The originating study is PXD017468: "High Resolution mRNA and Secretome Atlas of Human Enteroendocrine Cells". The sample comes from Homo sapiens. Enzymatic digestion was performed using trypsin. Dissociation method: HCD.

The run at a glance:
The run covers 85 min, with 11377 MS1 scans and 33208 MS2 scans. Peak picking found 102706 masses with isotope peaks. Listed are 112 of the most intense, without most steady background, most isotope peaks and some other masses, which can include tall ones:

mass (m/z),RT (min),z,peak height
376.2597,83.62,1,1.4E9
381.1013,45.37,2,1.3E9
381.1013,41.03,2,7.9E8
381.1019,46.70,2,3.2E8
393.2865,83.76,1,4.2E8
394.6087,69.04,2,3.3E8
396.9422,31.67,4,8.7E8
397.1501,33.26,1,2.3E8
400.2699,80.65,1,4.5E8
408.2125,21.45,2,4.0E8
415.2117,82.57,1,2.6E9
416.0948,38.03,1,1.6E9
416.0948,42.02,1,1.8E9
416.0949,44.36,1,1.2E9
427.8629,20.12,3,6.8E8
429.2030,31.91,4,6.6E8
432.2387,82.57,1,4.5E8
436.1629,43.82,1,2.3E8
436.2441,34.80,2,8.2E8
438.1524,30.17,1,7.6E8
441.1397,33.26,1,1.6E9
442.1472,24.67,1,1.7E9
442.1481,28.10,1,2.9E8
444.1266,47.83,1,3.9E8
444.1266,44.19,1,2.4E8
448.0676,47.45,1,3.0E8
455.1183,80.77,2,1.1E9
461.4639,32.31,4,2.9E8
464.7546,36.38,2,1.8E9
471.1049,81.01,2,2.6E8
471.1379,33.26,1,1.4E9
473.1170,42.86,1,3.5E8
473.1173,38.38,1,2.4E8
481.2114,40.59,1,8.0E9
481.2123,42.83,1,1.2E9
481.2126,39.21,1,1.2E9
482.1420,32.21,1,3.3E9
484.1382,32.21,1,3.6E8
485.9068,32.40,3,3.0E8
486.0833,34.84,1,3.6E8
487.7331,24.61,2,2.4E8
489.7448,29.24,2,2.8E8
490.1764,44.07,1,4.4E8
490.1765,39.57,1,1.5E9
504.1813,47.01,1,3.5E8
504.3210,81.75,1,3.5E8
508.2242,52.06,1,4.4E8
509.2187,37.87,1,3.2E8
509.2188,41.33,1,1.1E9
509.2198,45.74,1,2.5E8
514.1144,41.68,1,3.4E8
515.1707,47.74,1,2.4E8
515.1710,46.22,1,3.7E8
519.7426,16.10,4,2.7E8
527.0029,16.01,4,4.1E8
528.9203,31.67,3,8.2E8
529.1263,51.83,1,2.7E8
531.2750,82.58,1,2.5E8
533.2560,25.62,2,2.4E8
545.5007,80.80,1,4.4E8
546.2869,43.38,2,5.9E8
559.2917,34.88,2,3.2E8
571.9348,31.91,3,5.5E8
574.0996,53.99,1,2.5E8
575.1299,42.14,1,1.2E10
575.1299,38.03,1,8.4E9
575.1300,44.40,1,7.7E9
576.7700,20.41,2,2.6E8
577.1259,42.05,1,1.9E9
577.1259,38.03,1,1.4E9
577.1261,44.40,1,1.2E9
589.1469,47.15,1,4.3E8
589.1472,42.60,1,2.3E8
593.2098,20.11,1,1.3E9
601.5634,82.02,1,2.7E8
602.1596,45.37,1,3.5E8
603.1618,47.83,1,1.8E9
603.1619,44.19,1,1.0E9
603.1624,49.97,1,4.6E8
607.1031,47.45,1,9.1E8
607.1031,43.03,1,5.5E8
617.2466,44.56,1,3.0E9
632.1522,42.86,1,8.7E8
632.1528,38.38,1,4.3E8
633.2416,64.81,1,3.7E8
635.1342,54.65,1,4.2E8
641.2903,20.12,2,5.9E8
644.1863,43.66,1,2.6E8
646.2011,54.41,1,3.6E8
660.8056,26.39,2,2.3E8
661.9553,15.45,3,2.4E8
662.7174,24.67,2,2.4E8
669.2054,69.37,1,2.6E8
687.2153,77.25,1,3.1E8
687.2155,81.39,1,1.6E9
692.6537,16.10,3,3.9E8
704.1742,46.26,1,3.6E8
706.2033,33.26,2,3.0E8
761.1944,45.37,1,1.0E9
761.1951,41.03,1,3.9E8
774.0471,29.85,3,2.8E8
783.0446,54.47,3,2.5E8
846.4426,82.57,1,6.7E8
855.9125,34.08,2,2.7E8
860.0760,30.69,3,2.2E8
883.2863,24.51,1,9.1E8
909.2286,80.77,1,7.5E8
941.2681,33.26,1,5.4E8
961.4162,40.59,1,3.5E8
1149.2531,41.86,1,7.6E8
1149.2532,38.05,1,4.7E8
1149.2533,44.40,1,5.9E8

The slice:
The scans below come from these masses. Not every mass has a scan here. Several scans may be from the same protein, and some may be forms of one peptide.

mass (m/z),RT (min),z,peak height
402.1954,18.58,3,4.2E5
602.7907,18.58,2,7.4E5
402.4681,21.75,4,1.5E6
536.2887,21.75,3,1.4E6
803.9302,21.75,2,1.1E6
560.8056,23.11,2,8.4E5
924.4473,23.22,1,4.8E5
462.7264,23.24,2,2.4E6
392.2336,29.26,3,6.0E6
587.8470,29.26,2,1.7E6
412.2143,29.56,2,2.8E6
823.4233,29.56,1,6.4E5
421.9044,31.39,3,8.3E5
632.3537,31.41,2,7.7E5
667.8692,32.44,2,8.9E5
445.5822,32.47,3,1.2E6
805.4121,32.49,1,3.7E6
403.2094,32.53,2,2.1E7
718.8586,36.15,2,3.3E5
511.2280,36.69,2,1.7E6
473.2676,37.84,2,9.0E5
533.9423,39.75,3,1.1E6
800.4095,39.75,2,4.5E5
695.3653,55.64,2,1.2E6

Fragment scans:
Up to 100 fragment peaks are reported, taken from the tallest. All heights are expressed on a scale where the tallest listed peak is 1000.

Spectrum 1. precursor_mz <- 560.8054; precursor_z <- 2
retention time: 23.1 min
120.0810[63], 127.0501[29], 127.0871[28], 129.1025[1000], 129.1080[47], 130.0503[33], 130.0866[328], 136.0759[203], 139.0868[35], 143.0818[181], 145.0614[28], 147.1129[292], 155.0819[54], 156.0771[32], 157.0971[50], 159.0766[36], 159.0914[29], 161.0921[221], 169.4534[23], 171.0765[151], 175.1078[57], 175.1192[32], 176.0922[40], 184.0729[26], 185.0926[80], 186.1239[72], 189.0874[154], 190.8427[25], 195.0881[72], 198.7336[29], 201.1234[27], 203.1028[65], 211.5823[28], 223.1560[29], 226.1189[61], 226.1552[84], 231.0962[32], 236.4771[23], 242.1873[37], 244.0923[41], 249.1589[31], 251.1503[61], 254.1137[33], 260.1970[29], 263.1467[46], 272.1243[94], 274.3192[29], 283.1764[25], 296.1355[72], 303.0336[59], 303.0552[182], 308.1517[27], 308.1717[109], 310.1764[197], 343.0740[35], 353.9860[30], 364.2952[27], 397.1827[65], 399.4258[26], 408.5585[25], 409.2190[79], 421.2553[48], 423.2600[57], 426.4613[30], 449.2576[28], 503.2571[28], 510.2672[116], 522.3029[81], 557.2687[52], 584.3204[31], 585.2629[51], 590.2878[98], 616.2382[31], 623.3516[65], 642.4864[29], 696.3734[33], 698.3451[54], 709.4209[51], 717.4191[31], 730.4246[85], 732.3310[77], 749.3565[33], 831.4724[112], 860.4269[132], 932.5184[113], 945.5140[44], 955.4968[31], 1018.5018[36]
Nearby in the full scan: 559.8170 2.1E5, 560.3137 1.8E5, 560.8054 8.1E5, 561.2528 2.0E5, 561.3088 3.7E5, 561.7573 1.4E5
Putative peptide: STTTGHLIYK
Certainty: confident, 99%
From: Elongation factor 1-alpha 1 (EEF1A1, P68104) (or a close relative)
Matched peaks:
y1-H2O+ 129.1025
y1-NH3+ 130.0866
immonium Y 136.0759
y1+ 147.1129
a2+ 161.0921
b2-H2O+ 171.0765
b2+ 189.0874
b3-H2O+ 272.1243
internal TGH 296.1355
internal GHL 308.1717
y2+ 310.1764
internal TTGH 397.1827
internal TGHL 409.2190
internal GHLI 421.2553
y3+ 423.2600
a6+ 557.2687
b6+ 585.2629
b7+ 698.3451
y6+ 730.4246
y7+ 831.4724
y8+ 932.5184

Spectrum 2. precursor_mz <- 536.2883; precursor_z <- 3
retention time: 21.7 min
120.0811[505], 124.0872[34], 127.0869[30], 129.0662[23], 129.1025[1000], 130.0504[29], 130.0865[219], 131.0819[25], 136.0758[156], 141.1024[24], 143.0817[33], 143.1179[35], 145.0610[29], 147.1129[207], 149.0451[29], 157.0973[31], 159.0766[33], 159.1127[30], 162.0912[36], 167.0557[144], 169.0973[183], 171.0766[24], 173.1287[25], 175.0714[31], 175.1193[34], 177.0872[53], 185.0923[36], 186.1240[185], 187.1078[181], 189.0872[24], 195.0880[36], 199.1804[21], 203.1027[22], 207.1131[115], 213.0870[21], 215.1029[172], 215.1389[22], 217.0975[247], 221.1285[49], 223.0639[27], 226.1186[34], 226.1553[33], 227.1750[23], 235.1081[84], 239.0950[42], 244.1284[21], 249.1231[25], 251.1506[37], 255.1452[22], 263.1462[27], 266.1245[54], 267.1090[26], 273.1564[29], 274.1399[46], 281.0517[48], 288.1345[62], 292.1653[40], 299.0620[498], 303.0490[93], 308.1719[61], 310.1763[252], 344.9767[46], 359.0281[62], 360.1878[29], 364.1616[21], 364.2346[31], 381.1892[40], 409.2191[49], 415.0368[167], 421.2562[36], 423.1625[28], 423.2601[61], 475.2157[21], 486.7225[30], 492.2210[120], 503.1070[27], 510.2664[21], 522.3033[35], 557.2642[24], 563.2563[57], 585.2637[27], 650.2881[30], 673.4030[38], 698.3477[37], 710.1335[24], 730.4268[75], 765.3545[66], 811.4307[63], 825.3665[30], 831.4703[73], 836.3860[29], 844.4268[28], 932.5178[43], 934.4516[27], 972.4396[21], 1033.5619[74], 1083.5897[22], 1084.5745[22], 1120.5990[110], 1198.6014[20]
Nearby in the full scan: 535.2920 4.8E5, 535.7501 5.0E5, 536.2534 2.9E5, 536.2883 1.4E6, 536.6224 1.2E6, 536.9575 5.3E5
Compared with scan 1, this peptide measures about 486.25 Da heavier. Shared peaks include scan 1's y1+, y2+, y3+, y6+, y7+ and y8+.
Putative peptide: VDSGKSTTTGHLIYK
Certainty: confident, 99%
From: Elongation factor 1-alpha 1 (EEF1A1, P68104) (or a close relative)
Matched peaks:
y1-H2O+ 129.1025
y1-NH3+ 130.0865
immonium Y 136.0758
y1+ 147.1129
a2+ 187.1078
b2+ 215.1029
b5++ 244.1284
internal SGK-H2O 255.1452
internal SGK 273.1564
a3+ 274.1399
y2-H2O+ 292.1653
internal GHL 308.1719
y2+ 310.1763
internal SGKS 360.1878
internal HLI 364.2346
internal TGHL 409.2191
internal GHLI 421.2562
y3+ 423.2601
y5+ 673.4030
y6+ 730.4268
y7+ 831.4703
y8+ 932.5178
b10+ 934.4516
y9+ 1033.5619
y10+ 1120.5990

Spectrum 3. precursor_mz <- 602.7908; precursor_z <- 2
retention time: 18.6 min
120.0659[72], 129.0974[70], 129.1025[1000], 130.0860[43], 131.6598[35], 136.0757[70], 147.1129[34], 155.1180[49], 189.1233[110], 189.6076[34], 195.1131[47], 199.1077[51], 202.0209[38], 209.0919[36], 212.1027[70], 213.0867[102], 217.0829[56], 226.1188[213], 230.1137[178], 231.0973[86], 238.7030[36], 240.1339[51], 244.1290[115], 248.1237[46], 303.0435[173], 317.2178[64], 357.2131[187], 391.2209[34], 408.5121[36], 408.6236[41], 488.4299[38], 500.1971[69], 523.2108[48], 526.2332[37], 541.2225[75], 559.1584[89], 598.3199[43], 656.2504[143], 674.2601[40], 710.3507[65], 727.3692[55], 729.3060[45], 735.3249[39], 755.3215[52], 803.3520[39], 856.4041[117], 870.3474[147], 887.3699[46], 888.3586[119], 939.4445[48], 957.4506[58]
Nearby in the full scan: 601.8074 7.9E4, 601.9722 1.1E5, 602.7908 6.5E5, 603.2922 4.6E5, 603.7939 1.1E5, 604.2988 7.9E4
Putative peptide: KLDPGSEETQT
Certainty: confident, 99%
From: Elongation factor 1-gamma (EEF1G, P26641)
Matched peaks:
y1+ 120.0659
y2-H2O+ 230.1137
y2-NH3+ 231.0973
y2+ 248.1237
b3+ 357.2131
b6+ 598.3199
b8+ 856.4041
b9-H2O+ 939.4445
b9+ 957.4506

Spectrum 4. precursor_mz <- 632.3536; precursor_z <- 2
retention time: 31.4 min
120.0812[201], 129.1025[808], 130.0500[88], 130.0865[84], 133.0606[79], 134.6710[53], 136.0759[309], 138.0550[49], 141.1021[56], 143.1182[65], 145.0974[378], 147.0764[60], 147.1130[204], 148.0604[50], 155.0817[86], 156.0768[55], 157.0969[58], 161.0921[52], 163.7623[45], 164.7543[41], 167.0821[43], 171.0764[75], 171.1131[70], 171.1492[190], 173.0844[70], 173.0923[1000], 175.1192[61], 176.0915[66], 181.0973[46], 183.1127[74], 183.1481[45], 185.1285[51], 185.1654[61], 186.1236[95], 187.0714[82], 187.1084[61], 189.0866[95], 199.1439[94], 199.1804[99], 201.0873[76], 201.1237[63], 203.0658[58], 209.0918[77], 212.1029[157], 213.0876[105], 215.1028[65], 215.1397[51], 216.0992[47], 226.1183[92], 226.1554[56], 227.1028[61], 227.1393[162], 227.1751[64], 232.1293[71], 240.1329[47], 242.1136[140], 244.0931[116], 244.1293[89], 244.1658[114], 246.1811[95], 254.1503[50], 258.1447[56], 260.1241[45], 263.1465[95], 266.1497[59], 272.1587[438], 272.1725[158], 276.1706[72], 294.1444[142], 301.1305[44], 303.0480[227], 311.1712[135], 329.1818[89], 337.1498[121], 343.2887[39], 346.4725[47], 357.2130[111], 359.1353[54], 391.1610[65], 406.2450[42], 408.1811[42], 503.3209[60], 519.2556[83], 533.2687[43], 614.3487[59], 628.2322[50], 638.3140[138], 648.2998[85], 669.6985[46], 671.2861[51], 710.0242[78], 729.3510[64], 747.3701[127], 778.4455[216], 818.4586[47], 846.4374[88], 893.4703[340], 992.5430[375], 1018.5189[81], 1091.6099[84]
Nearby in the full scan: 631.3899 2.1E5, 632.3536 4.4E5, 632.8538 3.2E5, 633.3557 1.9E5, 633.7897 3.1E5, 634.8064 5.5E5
Putative peptide: TAVVDGAFKEVK
Certainty: confident, 99%
From: Peroxiredoxin-2 (PRDX2, P32119)
Matched peaks:
immonium F 120.0812
y1-H2O+ 129.1025
y1-NH3+ 130.0865
a2+ 145.0974
y1+ 147.1130
b2-H2O+ 155.0817
b2+ 173.0923
internal DGA 244.0931
a3+ 244.1658
y2+ 246.1811
b3-H2O+ 254.1503
b3+ 272.1587
y3-H2O+ 357.2130
internal DGAF 391.1610
y4+ 503.3209
y7+ 778.4455
y8+ 893.4703
y9+ 992.5430
b10+ 1018.5189
y10+ 1091.6099

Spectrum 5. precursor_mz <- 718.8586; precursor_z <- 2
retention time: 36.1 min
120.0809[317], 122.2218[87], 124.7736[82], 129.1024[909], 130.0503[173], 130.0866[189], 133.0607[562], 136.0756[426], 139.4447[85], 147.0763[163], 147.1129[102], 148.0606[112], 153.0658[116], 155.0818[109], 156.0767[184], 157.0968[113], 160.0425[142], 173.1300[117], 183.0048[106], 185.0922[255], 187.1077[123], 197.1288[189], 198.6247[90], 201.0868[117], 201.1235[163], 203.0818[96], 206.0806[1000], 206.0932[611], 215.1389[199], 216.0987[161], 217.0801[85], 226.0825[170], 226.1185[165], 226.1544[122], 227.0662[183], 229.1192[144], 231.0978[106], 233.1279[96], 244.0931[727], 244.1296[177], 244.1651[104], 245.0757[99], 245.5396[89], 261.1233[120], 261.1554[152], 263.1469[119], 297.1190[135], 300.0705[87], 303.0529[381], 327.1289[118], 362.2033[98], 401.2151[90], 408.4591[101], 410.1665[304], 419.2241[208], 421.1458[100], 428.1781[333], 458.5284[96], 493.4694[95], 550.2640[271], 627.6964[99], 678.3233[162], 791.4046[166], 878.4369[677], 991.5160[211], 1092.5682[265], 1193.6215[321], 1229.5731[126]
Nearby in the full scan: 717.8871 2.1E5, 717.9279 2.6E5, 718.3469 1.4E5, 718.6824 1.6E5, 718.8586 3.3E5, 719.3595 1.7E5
Putative peptide: DQTTISLQMGTNK
Certainty: confident, 99%
From: Calponin-3 (CNN3, Q15417)
Matched peaks:
y1-H2O+ 129.1024
y1-NH3+ 130.0866
y1+ 147.1129
a2+ 216.0987
b2-H2O+ 226.0825
b2-NH3+ 227.0662
b2+ 244.0931
y2-NH3+ 244.1296
y2+ 261.1554
b3-H2O+ 327.1289
y3+ 362.2033
y4-H2O+ 401.2151
y4+ 419.2241
b4-H2O+ 428.1781
y5+ 550.2640
y6+ 678.3233
y7+ 791.4046
y8+ 878.4369
y9+ 991.5160
y10+ 1092.5682
y11+ 1193.6215

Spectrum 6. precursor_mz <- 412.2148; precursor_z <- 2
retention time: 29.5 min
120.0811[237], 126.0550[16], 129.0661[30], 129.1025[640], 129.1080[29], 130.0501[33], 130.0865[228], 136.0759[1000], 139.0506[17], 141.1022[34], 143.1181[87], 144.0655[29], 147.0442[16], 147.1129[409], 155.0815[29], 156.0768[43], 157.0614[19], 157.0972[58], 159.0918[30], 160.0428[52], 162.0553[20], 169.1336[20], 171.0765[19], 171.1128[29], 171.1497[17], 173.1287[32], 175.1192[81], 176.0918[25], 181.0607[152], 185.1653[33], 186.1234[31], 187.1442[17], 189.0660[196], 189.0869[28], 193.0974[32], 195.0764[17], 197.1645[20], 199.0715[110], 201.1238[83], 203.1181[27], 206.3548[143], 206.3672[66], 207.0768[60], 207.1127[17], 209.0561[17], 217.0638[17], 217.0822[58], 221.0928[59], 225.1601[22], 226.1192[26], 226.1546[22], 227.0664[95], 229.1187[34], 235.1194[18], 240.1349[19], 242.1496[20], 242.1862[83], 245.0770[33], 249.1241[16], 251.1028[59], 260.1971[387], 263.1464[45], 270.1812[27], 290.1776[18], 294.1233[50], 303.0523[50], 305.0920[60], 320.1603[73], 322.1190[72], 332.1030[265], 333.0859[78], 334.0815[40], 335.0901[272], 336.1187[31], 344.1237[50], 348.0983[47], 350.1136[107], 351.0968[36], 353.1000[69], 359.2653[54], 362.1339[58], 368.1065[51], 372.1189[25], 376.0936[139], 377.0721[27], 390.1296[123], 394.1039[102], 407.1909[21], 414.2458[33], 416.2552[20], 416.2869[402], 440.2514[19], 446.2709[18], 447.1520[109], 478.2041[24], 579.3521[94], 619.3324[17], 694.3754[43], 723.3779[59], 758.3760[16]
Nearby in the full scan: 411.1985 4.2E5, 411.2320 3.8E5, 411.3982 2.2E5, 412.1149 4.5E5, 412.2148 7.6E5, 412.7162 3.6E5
Putative peptide: EDYGVLK
Certainty: confident, 99%
From: Peroxiredoxin-2 (PRDX2, P32119) (or a close relative)
Matched peaks:
y1-H2O+ 129.1025
y1-NH3+ 130.0865
immonium Y 136.0759
y1+ 147.1129
a2+ 217.0822
b2-H2O+ 227.0664
y2-H2O+ 242.1862
b2+ 245.0770
y2+ 260.1971
internal GVL 270.1812
y5++ 290.1776
internal YGV 320.1603
internal DYG 336.1187
y3+ 359.2653
b3-H2O+ 390.1296
y4+ 416.2869
b4-H2O+ 447.1520
y5+ 579.3521
y6+ 694.3754

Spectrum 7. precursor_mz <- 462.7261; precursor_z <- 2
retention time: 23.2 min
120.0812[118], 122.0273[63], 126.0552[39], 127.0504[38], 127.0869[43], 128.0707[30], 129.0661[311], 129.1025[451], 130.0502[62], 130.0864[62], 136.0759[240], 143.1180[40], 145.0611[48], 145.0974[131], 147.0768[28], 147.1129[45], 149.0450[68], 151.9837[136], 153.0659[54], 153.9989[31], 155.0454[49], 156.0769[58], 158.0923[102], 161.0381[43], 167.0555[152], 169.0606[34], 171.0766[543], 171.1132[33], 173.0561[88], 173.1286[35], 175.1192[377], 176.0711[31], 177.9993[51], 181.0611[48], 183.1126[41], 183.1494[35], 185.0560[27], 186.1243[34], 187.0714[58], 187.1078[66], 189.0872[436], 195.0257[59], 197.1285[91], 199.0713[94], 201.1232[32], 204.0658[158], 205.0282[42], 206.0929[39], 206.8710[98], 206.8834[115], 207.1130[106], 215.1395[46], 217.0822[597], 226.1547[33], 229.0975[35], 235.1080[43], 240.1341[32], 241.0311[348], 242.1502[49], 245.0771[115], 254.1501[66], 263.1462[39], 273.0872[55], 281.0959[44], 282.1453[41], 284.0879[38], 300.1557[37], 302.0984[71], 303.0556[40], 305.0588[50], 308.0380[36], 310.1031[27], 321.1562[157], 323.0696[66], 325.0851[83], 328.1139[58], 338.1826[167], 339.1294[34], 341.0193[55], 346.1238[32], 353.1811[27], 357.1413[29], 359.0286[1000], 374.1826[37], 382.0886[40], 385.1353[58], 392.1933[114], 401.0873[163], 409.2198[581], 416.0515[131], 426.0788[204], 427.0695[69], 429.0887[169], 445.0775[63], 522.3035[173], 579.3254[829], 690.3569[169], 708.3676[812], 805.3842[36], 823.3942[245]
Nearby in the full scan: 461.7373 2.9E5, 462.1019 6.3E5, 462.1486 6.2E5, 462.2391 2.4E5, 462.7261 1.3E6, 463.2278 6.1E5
Putative peptide: TDEGIAYR
Certainty: confident, 99%
From: Peroxiredoxin-2 (PRDX2, P32119)
Matched peaks:
immonium Y 136.0759
internal GI-CO 143.1180
y1-NH3+ 158.0923
internal EG-H2O 169.0606
internal GI 171.1132
y1+ 175.1192
internal EG 187.0714
a2+ 189.0872
b2-H2O+ 199.0713
internal AY-CO 207.1130
b2+ 217.0822
internal AY 235.1080
internal GIA 242.1502
internal DE 245.0771
internal EGI-H2O 282.1453
internal DEG-H2O 284.0879
internal EGI 300.1557
internal DEG 302.0984
y2-NH3+ 321.1562
b3-H2O+ 328.1139
y2+ 338.1826
b3+ 346.1238
b4-H2O+ 385.1353
y3-NH3+ 392.1933
y3+ 409.2198
y4+ 522.3035
y5+ 579.3254
y6-H2O+ 690.3569
y6+ 708.3676
y7-H2O+ 805.3842
y7+ 823.3942

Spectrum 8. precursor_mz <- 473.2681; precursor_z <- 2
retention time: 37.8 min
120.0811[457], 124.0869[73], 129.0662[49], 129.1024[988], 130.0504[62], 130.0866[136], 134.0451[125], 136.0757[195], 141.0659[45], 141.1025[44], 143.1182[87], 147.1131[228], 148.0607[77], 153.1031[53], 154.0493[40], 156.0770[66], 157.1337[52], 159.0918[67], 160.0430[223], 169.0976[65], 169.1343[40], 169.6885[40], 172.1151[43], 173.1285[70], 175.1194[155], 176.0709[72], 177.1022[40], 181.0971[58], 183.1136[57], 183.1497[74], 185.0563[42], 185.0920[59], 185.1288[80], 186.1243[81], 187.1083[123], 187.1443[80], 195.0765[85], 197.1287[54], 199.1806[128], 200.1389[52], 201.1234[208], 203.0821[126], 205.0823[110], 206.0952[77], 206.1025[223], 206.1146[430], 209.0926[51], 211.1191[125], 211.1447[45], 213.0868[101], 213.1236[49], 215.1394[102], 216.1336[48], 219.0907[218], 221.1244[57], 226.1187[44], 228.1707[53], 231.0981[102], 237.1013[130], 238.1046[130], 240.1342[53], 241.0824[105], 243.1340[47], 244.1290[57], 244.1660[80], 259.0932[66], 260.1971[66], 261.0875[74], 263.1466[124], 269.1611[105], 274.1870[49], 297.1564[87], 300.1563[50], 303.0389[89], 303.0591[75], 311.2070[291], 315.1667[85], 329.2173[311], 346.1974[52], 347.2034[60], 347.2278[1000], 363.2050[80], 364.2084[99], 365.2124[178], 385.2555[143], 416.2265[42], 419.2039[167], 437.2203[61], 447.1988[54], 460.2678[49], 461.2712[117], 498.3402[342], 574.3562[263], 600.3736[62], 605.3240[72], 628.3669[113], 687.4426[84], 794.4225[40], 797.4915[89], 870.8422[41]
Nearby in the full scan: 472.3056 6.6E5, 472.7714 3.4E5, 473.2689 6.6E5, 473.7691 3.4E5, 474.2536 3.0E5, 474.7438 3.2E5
Putative peptide: EEIGAVSIK
Certainty: possible, 60%
Other contenders: EEILNSLK, unlikely, 5%
The fragments do not clearly separate these candidates.
Matched peaks for the leading candidate:
y1-H2O+ 129.1024
y1-NH3+ 130.0866
y1+ 147.1131
y4-NH3++ 215.1394
a2+ 231.0981
b2-H2O+ 241.0824
b2+ 259.0932
y2+ 260.1971
internal EIG 300.1563
internal GAVS 315.1667
y3-H2O+ 329.2173
y3+ 347.2278
y6+ 574.3562
y7+ 687.4426

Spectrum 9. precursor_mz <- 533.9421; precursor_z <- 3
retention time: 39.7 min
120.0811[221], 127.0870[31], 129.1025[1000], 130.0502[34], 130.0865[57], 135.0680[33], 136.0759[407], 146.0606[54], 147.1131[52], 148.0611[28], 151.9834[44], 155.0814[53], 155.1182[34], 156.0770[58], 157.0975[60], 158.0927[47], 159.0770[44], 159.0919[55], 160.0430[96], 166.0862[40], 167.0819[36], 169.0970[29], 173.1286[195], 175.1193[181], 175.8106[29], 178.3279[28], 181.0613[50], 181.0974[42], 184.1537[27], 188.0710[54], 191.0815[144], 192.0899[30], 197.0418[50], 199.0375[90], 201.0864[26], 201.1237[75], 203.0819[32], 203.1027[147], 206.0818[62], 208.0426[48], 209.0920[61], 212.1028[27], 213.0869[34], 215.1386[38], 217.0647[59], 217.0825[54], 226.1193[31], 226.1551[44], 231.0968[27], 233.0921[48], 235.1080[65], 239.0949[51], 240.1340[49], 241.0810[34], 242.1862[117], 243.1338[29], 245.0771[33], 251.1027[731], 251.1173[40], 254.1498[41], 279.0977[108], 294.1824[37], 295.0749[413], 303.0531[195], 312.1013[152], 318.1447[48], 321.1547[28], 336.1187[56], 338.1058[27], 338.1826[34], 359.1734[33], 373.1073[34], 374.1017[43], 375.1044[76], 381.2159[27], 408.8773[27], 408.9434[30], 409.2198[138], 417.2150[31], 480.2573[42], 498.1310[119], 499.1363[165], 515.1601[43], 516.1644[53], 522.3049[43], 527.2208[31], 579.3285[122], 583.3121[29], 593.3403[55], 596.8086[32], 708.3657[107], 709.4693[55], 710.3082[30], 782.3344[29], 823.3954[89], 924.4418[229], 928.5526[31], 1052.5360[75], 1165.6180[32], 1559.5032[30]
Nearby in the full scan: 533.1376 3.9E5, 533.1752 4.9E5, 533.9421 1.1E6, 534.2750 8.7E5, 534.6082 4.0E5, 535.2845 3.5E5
Relative to scan 7, the neutral mass is about 675.37 Da heavier. Recurring here: scan 7's y1+, y2+, y3+, y4+, y5+, y6+ and y7+.
Putative peptide: DYGVLKTDEGIAYR
Certainty: confident, 99%
From: Peroxiredoxin-2 (PRDX2, P32119)
Matched peaks:
immonium Y 136.0759
y1-NH3+ 158.0927
y1+ 175.1193
a2+ 251.1027
b2+ 279.0977
y2-NH3+ 321.1547
b3+ 336.1187
y2+ 338.1826
y3+ 409.2198
y4+ 522.3049
y5+ 579.3285
y10++ 583.3121
y6+ 708.3657
y7+ 823.3954
y8+ 924.4418
y9+ 1052.5360
y10+ 1165.6180

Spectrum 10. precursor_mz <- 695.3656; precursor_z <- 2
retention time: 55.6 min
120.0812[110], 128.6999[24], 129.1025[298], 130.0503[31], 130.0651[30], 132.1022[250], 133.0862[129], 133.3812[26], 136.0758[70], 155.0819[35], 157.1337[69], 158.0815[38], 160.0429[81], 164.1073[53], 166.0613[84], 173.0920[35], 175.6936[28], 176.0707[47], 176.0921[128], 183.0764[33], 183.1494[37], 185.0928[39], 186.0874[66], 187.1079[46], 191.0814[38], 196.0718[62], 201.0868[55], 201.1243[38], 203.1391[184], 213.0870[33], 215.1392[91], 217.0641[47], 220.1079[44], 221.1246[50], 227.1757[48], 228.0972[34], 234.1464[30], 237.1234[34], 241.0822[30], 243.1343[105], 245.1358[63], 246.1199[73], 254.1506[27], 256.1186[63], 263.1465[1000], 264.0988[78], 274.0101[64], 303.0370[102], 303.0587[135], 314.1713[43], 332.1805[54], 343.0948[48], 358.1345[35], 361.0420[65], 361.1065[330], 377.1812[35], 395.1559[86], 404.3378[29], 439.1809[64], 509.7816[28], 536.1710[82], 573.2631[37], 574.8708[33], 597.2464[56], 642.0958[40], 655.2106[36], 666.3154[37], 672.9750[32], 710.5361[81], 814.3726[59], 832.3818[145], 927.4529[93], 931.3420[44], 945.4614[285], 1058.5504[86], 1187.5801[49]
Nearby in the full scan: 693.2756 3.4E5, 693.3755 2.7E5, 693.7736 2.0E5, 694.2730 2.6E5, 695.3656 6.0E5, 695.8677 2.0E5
Putative peptide: KDGNASGTTLLEAL
Certainty: probable, 90%
From: Elongation factor 1-alpha 1 (EEF1A1, P68104) (or a close relative)
Matched peaks:
y1+ 132.1022
y2+ 203.1391
y3-H2O+ 314.1713
y3+ 332.1805
internal DGNA 358.1345
b6+ 573.2631
b9-H2O+ 814.3726
b9+ 832.3818
b10-H2O+ 927.4529
b10+ 945.4614
b11+ 1058.5504
b12+ 1187.5801

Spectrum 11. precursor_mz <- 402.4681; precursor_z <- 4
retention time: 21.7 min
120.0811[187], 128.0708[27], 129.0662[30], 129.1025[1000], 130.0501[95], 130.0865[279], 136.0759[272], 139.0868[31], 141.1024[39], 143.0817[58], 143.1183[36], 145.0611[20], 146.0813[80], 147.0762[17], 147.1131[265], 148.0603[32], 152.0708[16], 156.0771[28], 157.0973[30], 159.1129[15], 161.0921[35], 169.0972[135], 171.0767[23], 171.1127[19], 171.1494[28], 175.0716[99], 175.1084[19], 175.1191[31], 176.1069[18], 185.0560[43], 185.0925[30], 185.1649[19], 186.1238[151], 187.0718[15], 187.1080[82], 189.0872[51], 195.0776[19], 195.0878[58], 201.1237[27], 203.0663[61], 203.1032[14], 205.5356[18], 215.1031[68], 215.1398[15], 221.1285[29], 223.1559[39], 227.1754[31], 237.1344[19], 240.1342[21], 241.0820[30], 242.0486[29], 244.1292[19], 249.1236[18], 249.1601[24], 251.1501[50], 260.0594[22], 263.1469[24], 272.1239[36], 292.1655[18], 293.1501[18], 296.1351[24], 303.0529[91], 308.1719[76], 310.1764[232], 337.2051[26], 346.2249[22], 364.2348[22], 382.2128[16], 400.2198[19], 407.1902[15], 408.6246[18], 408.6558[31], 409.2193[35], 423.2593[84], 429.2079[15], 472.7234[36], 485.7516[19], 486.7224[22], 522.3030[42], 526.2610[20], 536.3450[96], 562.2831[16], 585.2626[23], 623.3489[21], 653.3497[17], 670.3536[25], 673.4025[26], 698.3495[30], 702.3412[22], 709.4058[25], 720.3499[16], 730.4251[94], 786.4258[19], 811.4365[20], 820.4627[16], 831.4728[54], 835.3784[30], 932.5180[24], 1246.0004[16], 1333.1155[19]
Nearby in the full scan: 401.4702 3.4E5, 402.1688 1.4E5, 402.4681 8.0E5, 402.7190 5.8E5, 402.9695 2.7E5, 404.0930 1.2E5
The same neutral mass as scan 2, at another charge and at about the same time. The peaks in common include scan 2's b5++, y1+, y2+, y3+, y5+, y6+, y7+ and y8+.
Putative peptide: VDSGKSTTTGHLIYK
Certainty: confident, 99%
From: Elongation factor 1-alpha 1 (EEF1A1, P68104) (or a close relative)
Matched peaks:
y1-H2O+ 129.1025
y1-NH3+ 130.0865
immonium Y 136.0759
y2-NH3++ 147.0762
y1+ 147.1131
a2+ 187.1080
b2+ 215.1031
b5++ 244.1292
y2-H2O+ 292.1655
y2-NH3+ 293.1501
internal TGH 296.1351
internal GHL 308.1719
y2+ 310.1764
y5++ 337.2051
internal HLI 364.2348
internal TGHL 409.2193
y3+ 423.2593
y4+ 536.3450
y5+ 673.4025
y6+ 730.4251
y7+ 831.4728
y8+ 932.5180

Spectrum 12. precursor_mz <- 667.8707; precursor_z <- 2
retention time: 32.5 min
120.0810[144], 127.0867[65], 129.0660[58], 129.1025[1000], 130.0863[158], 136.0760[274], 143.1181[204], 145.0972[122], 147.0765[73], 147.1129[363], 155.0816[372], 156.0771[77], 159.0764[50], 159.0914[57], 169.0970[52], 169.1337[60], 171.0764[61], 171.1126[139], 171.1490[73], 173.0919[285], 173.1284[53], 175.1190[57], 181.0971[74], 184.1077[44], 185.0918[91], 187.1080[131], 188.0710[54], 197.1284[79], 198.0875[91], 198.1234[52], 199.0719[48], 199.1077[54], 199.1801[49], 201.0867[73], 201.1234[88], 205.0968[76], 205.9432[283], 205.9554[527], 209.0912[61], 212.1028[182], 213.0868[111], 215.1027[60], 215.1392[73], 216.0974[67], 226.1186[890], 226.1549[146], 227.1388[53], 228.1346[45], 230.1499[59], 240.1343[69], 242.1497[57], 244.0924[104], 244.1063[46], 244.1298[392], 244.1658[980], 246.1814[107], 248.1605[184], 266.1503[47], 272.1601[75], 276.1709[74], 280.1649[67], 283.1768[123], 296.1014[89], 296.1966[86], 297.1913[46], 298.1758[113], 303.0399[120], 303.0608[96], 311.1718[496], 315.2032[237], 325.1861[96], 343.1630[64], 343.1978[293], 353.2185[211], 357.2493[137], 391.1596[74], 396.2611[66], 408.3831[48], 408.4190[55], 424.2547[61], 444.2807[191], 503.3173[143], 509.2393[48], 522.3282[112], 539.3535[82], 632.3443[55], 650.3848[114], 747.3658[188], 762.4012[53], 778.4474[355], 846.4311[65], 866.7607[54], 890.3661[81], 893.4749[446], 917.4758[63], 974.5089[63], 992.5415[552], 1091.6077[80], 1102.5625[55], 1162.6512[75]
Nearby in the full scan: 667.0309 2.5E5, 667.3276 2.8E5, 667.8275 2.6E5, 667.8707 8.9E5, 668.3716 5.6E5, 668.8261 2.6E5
Relative to scan 4, this peptide measures about 71.03 Da heavier. The peaks in common include scan 4's y1+, y2+, y4+, y7+, y8+, y9+ and y10+. Shifted by that mass: that scan's b2+ to 244.1298 (b3+ here), b3+ to 343.1978 (b4+ here).
Putative peptide: ATAVVDGAFKEVK
Certainty: confident, 99%
From: Peroxiredoxin-2 (PRDX2, P32119)
Matched peaks:
immonium F 120.0810
y1-H2O+ 129.1025
y1-NH3+ 130.0863
a2+ 145.0972
y1+ 147.1129
b2-H2O+ 155.0816
b2+ 173.0919
b3-H2O+ 226.1186
internal DGA 244.0924
b3+ 244.1298
y2+ 246.1814
internal TAV 272.1601
a4+ 315.2032
b4-H2O+ 325.1861
internal VDGA 343.1630
b4+ 343.1978
internal DGAF 391.1596
b5-H2O+ 424.2547
y4+ 503.3173
y12++ 632.3443
y5+ 650.3848
y7+ 778.4474
y8+ 893.4749
y9+ 992.5415
y10+ 1091.6077
y11+ 1162.6512

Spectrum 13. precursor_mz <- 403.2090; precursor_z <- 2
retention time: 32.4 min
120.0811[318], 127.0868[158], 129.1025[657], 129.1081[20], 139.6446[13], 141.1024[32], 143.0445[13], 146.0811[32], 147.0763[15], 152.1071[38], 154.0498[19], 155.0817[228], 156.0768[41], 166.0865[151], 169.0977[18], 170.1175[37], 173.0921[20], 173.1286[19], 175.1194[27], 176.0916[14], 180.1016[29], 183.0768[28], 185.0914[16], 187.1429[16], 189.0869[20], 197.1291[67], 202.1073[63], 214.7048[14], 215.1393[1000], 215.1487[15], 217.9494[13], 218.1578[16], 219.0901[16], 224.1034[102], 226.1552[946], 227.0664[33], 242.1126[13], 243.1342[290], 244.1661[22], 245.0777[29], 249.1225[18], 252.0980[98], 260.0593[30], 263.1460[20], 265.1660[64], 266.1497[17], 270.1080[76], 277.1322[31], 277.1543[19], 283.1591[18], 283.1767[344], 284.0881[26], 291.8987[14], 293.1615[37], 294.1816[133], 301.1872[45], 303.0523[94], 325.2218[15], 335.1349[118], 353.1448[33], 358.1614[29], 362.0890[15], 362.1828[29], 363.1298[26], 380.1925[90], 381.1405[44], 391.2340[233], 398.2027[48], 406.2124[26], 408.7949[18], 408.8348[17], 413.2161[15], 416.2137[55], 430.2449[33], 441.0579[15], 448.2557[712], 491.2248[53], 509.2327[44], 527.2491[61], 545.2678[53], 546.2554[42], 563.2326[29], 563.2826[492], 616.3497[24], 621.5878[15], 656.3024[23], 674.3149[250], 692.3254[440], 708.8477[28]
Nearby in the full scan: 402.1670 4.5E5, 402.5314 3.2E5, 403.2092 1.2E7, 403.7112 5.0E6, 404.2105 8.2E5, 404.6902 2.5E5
Putative peptide: LEDGPKF
Certainty: confident, 99%
From: Elongation factor 1-alpha 1 (EEF1A1, P68104) (or a close relative)
Matched peaks:
immonium F 120.0811
internal GP-CO 127.0868
internal GP 155.0817
y1+ 166.0865
a2+ 215.1393
internal PK 226.1552
internal ED-H2O 227.0664
b2+ 243.1342
internal ED 245.0777
internal DGP 270.1080
y2-NH3+ 277.1543
internal GPK 283.1767
y2+ 294.1816
b3+ 358.1614
y3+ 391.2340
internal DGPK 398.2027
y4-H2O+ 430.2449
y4+ 448.2557
y5-H2O+ 545.2678
y5-NH3+ 546.2554
y5+ 563.2826
y6-H2O+ 674.3149
y6+ 692.3254

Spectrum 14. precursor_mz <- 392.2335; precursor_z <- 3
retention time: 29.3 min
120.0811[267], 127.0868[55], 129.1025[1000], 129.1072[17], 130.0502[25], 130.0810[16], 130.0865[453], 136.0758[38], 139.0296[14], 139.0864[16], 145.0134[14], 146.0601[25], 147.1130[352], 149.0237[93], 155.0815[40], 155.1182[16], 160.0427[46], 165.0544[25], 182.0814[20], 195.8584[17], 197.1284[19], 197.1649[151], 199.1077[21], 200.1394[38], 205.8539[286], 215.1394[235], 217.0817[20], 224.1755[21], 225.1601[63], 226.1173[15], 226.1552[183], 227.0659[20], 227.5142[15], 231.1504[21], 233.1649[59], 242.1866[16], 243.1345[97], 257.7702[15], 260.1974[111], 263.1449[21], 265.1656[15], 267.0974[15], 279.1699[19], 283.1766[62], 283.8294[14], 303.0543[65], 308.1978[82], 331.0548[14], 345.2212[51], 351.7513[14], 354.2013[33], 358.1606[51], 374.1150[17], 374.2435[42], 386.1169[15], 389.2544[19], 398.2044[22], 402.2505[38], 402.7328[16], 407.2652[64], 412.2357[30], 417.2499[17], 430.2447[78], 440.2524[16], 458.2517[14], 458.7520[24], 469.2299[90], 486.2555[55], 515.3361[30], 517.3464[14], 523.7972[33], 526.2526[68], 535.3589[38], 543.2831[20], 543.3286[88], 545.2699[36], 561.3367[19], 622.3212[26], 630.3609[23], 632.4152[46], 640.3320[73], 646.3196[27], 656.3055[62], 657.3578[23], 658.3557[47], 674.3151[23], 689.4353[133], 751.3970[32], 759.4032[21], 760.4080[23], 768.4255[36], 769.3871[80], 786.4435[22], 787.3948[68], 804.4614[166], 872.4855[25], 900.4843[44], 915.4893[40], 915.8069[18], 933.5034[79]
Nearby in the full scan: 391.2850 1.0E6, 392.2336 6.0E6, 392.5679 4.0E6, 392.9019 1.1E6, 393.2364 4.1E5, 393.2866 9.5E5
Putative peptide: KLEDGPKFLK
Certainty: confident, 99%
From: Elongation factor 1-alpha 1 (EEF1A1, P68104) (or a close relative)
Matched peaks:
immonium F 120.0811
y1-H2O+ 129.1025
y1-NH3+ 130.0865
y1+ 147.1130
b2-H2O+ 224.1755
b2-NH3+ 225.1601
b2+ 242.1866
y2+ 260.1974
internal GPK 283.1766
y5-NH3++ 308.1978
y6++ 345.2212
b3-NH3+ 354.2013
internal LED 358.1606
y3-H2O+ 389.2544
internal DGPK 398.2044
y7++ 402.7328
y3+ 407.2652
internal GPKF 430.2447
b8++ 458.2517
b4-NH3+ 469.2299
b4+ 486.2555
y4-H2O+ 517.3464
y9++ 523.7972
b5-NH3+ 526.2526
y4+ 535.3589
b5+ 543.2831
b6-H2O+ 622.3212
y5+ 632.4152
b6+ 640.3320
y6+ 689.4353
b7-NH3+ 751.3970
b7+ 768.4255
y7-H2O+ 786.4435
y7+ 804.4614
b8+ 915.4893
y8+ 933.5034

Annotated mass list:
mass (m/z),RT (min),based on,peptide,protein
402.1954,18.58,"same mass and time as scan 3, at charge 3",KLDPGSEETQT,EEF1G
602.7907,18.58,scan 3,KLDPGSEETQT,EEF1G
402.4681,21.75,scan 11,VDSGKSTTTGHLIYK,EEF1A1 (or a close relative)
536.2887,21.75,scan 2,VDSGKSTTTGHLIYK,EEF1A1 (or a close relative)
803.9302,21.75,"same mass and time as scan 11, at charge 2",VDSGKSTTTGHLIYK,EEF1A1 (or a close relative)
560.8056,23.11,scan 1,STTTGHLIYK,EEF1A1 (or a close relative)
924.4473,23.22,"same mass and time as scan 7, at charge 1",TDEGIAYR,PRDX2
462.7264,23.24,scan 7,TDEGIAYR,PRDX2
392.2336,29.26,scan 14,KLEDGPKFLK,EEF1A1 (or a close relative)
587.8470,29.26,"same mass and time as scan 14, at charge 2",KLEDGPKFLK,EEF1A1 (or a close relative)
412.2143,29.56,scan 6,EDYGVLK,PRDX2 (or a close relative)
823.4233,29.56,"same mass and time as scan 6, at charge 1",EDYGVLK,PRDX2 (or a close relative)
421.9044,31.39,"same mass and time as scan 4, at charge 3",TAVVDGAFKEVK,PRDX2
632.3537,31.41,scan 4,TAVVDGAFKEVK,PRDX2
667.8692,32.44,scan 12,ATAVVDGAFKEVK,PRDX2
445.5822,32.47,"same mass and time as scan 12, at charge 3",ATAVVDGAFKEVK,PRDX2
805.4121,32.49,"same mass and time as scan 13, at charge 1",LEDGPKF,EEF1A1 (or a close relative)
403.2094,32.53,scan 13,LEDGPKF,EEF1A1 (or a close relative)
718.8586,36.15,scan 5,DQTTISLQMGTNK,CNN3
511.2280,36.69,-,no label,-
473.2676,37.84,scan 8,EEIGAVSIK (uncertain),-
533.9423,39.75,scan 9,DYGVLKTDEGIAYR,PRDX2
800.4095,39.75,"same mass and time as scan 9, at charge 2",DYGVLKTDEGIAYR,PRDX2
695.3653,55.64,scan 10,KDGNASGTTLLEAL,EEF1A1 (or a close relative)

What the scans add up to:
- Scans 1, 2, 10, 11, 13 and 14: 5 peptides of Elongation factor 1-alpha 1 (EEF1A1, P68104). These scans cover residues 16-30, 219-232 and 386-395 of its 462 residues. Each could also come from a close relative.
- Scans 4, 6, 7, 9 and 12: 5 peptides of Peroxiredoxin-2 (PRDX2, P32119). These scans cover residues 17-29 and 113-127 of its 198 residues. 1 of the peptides could also come from a close relative.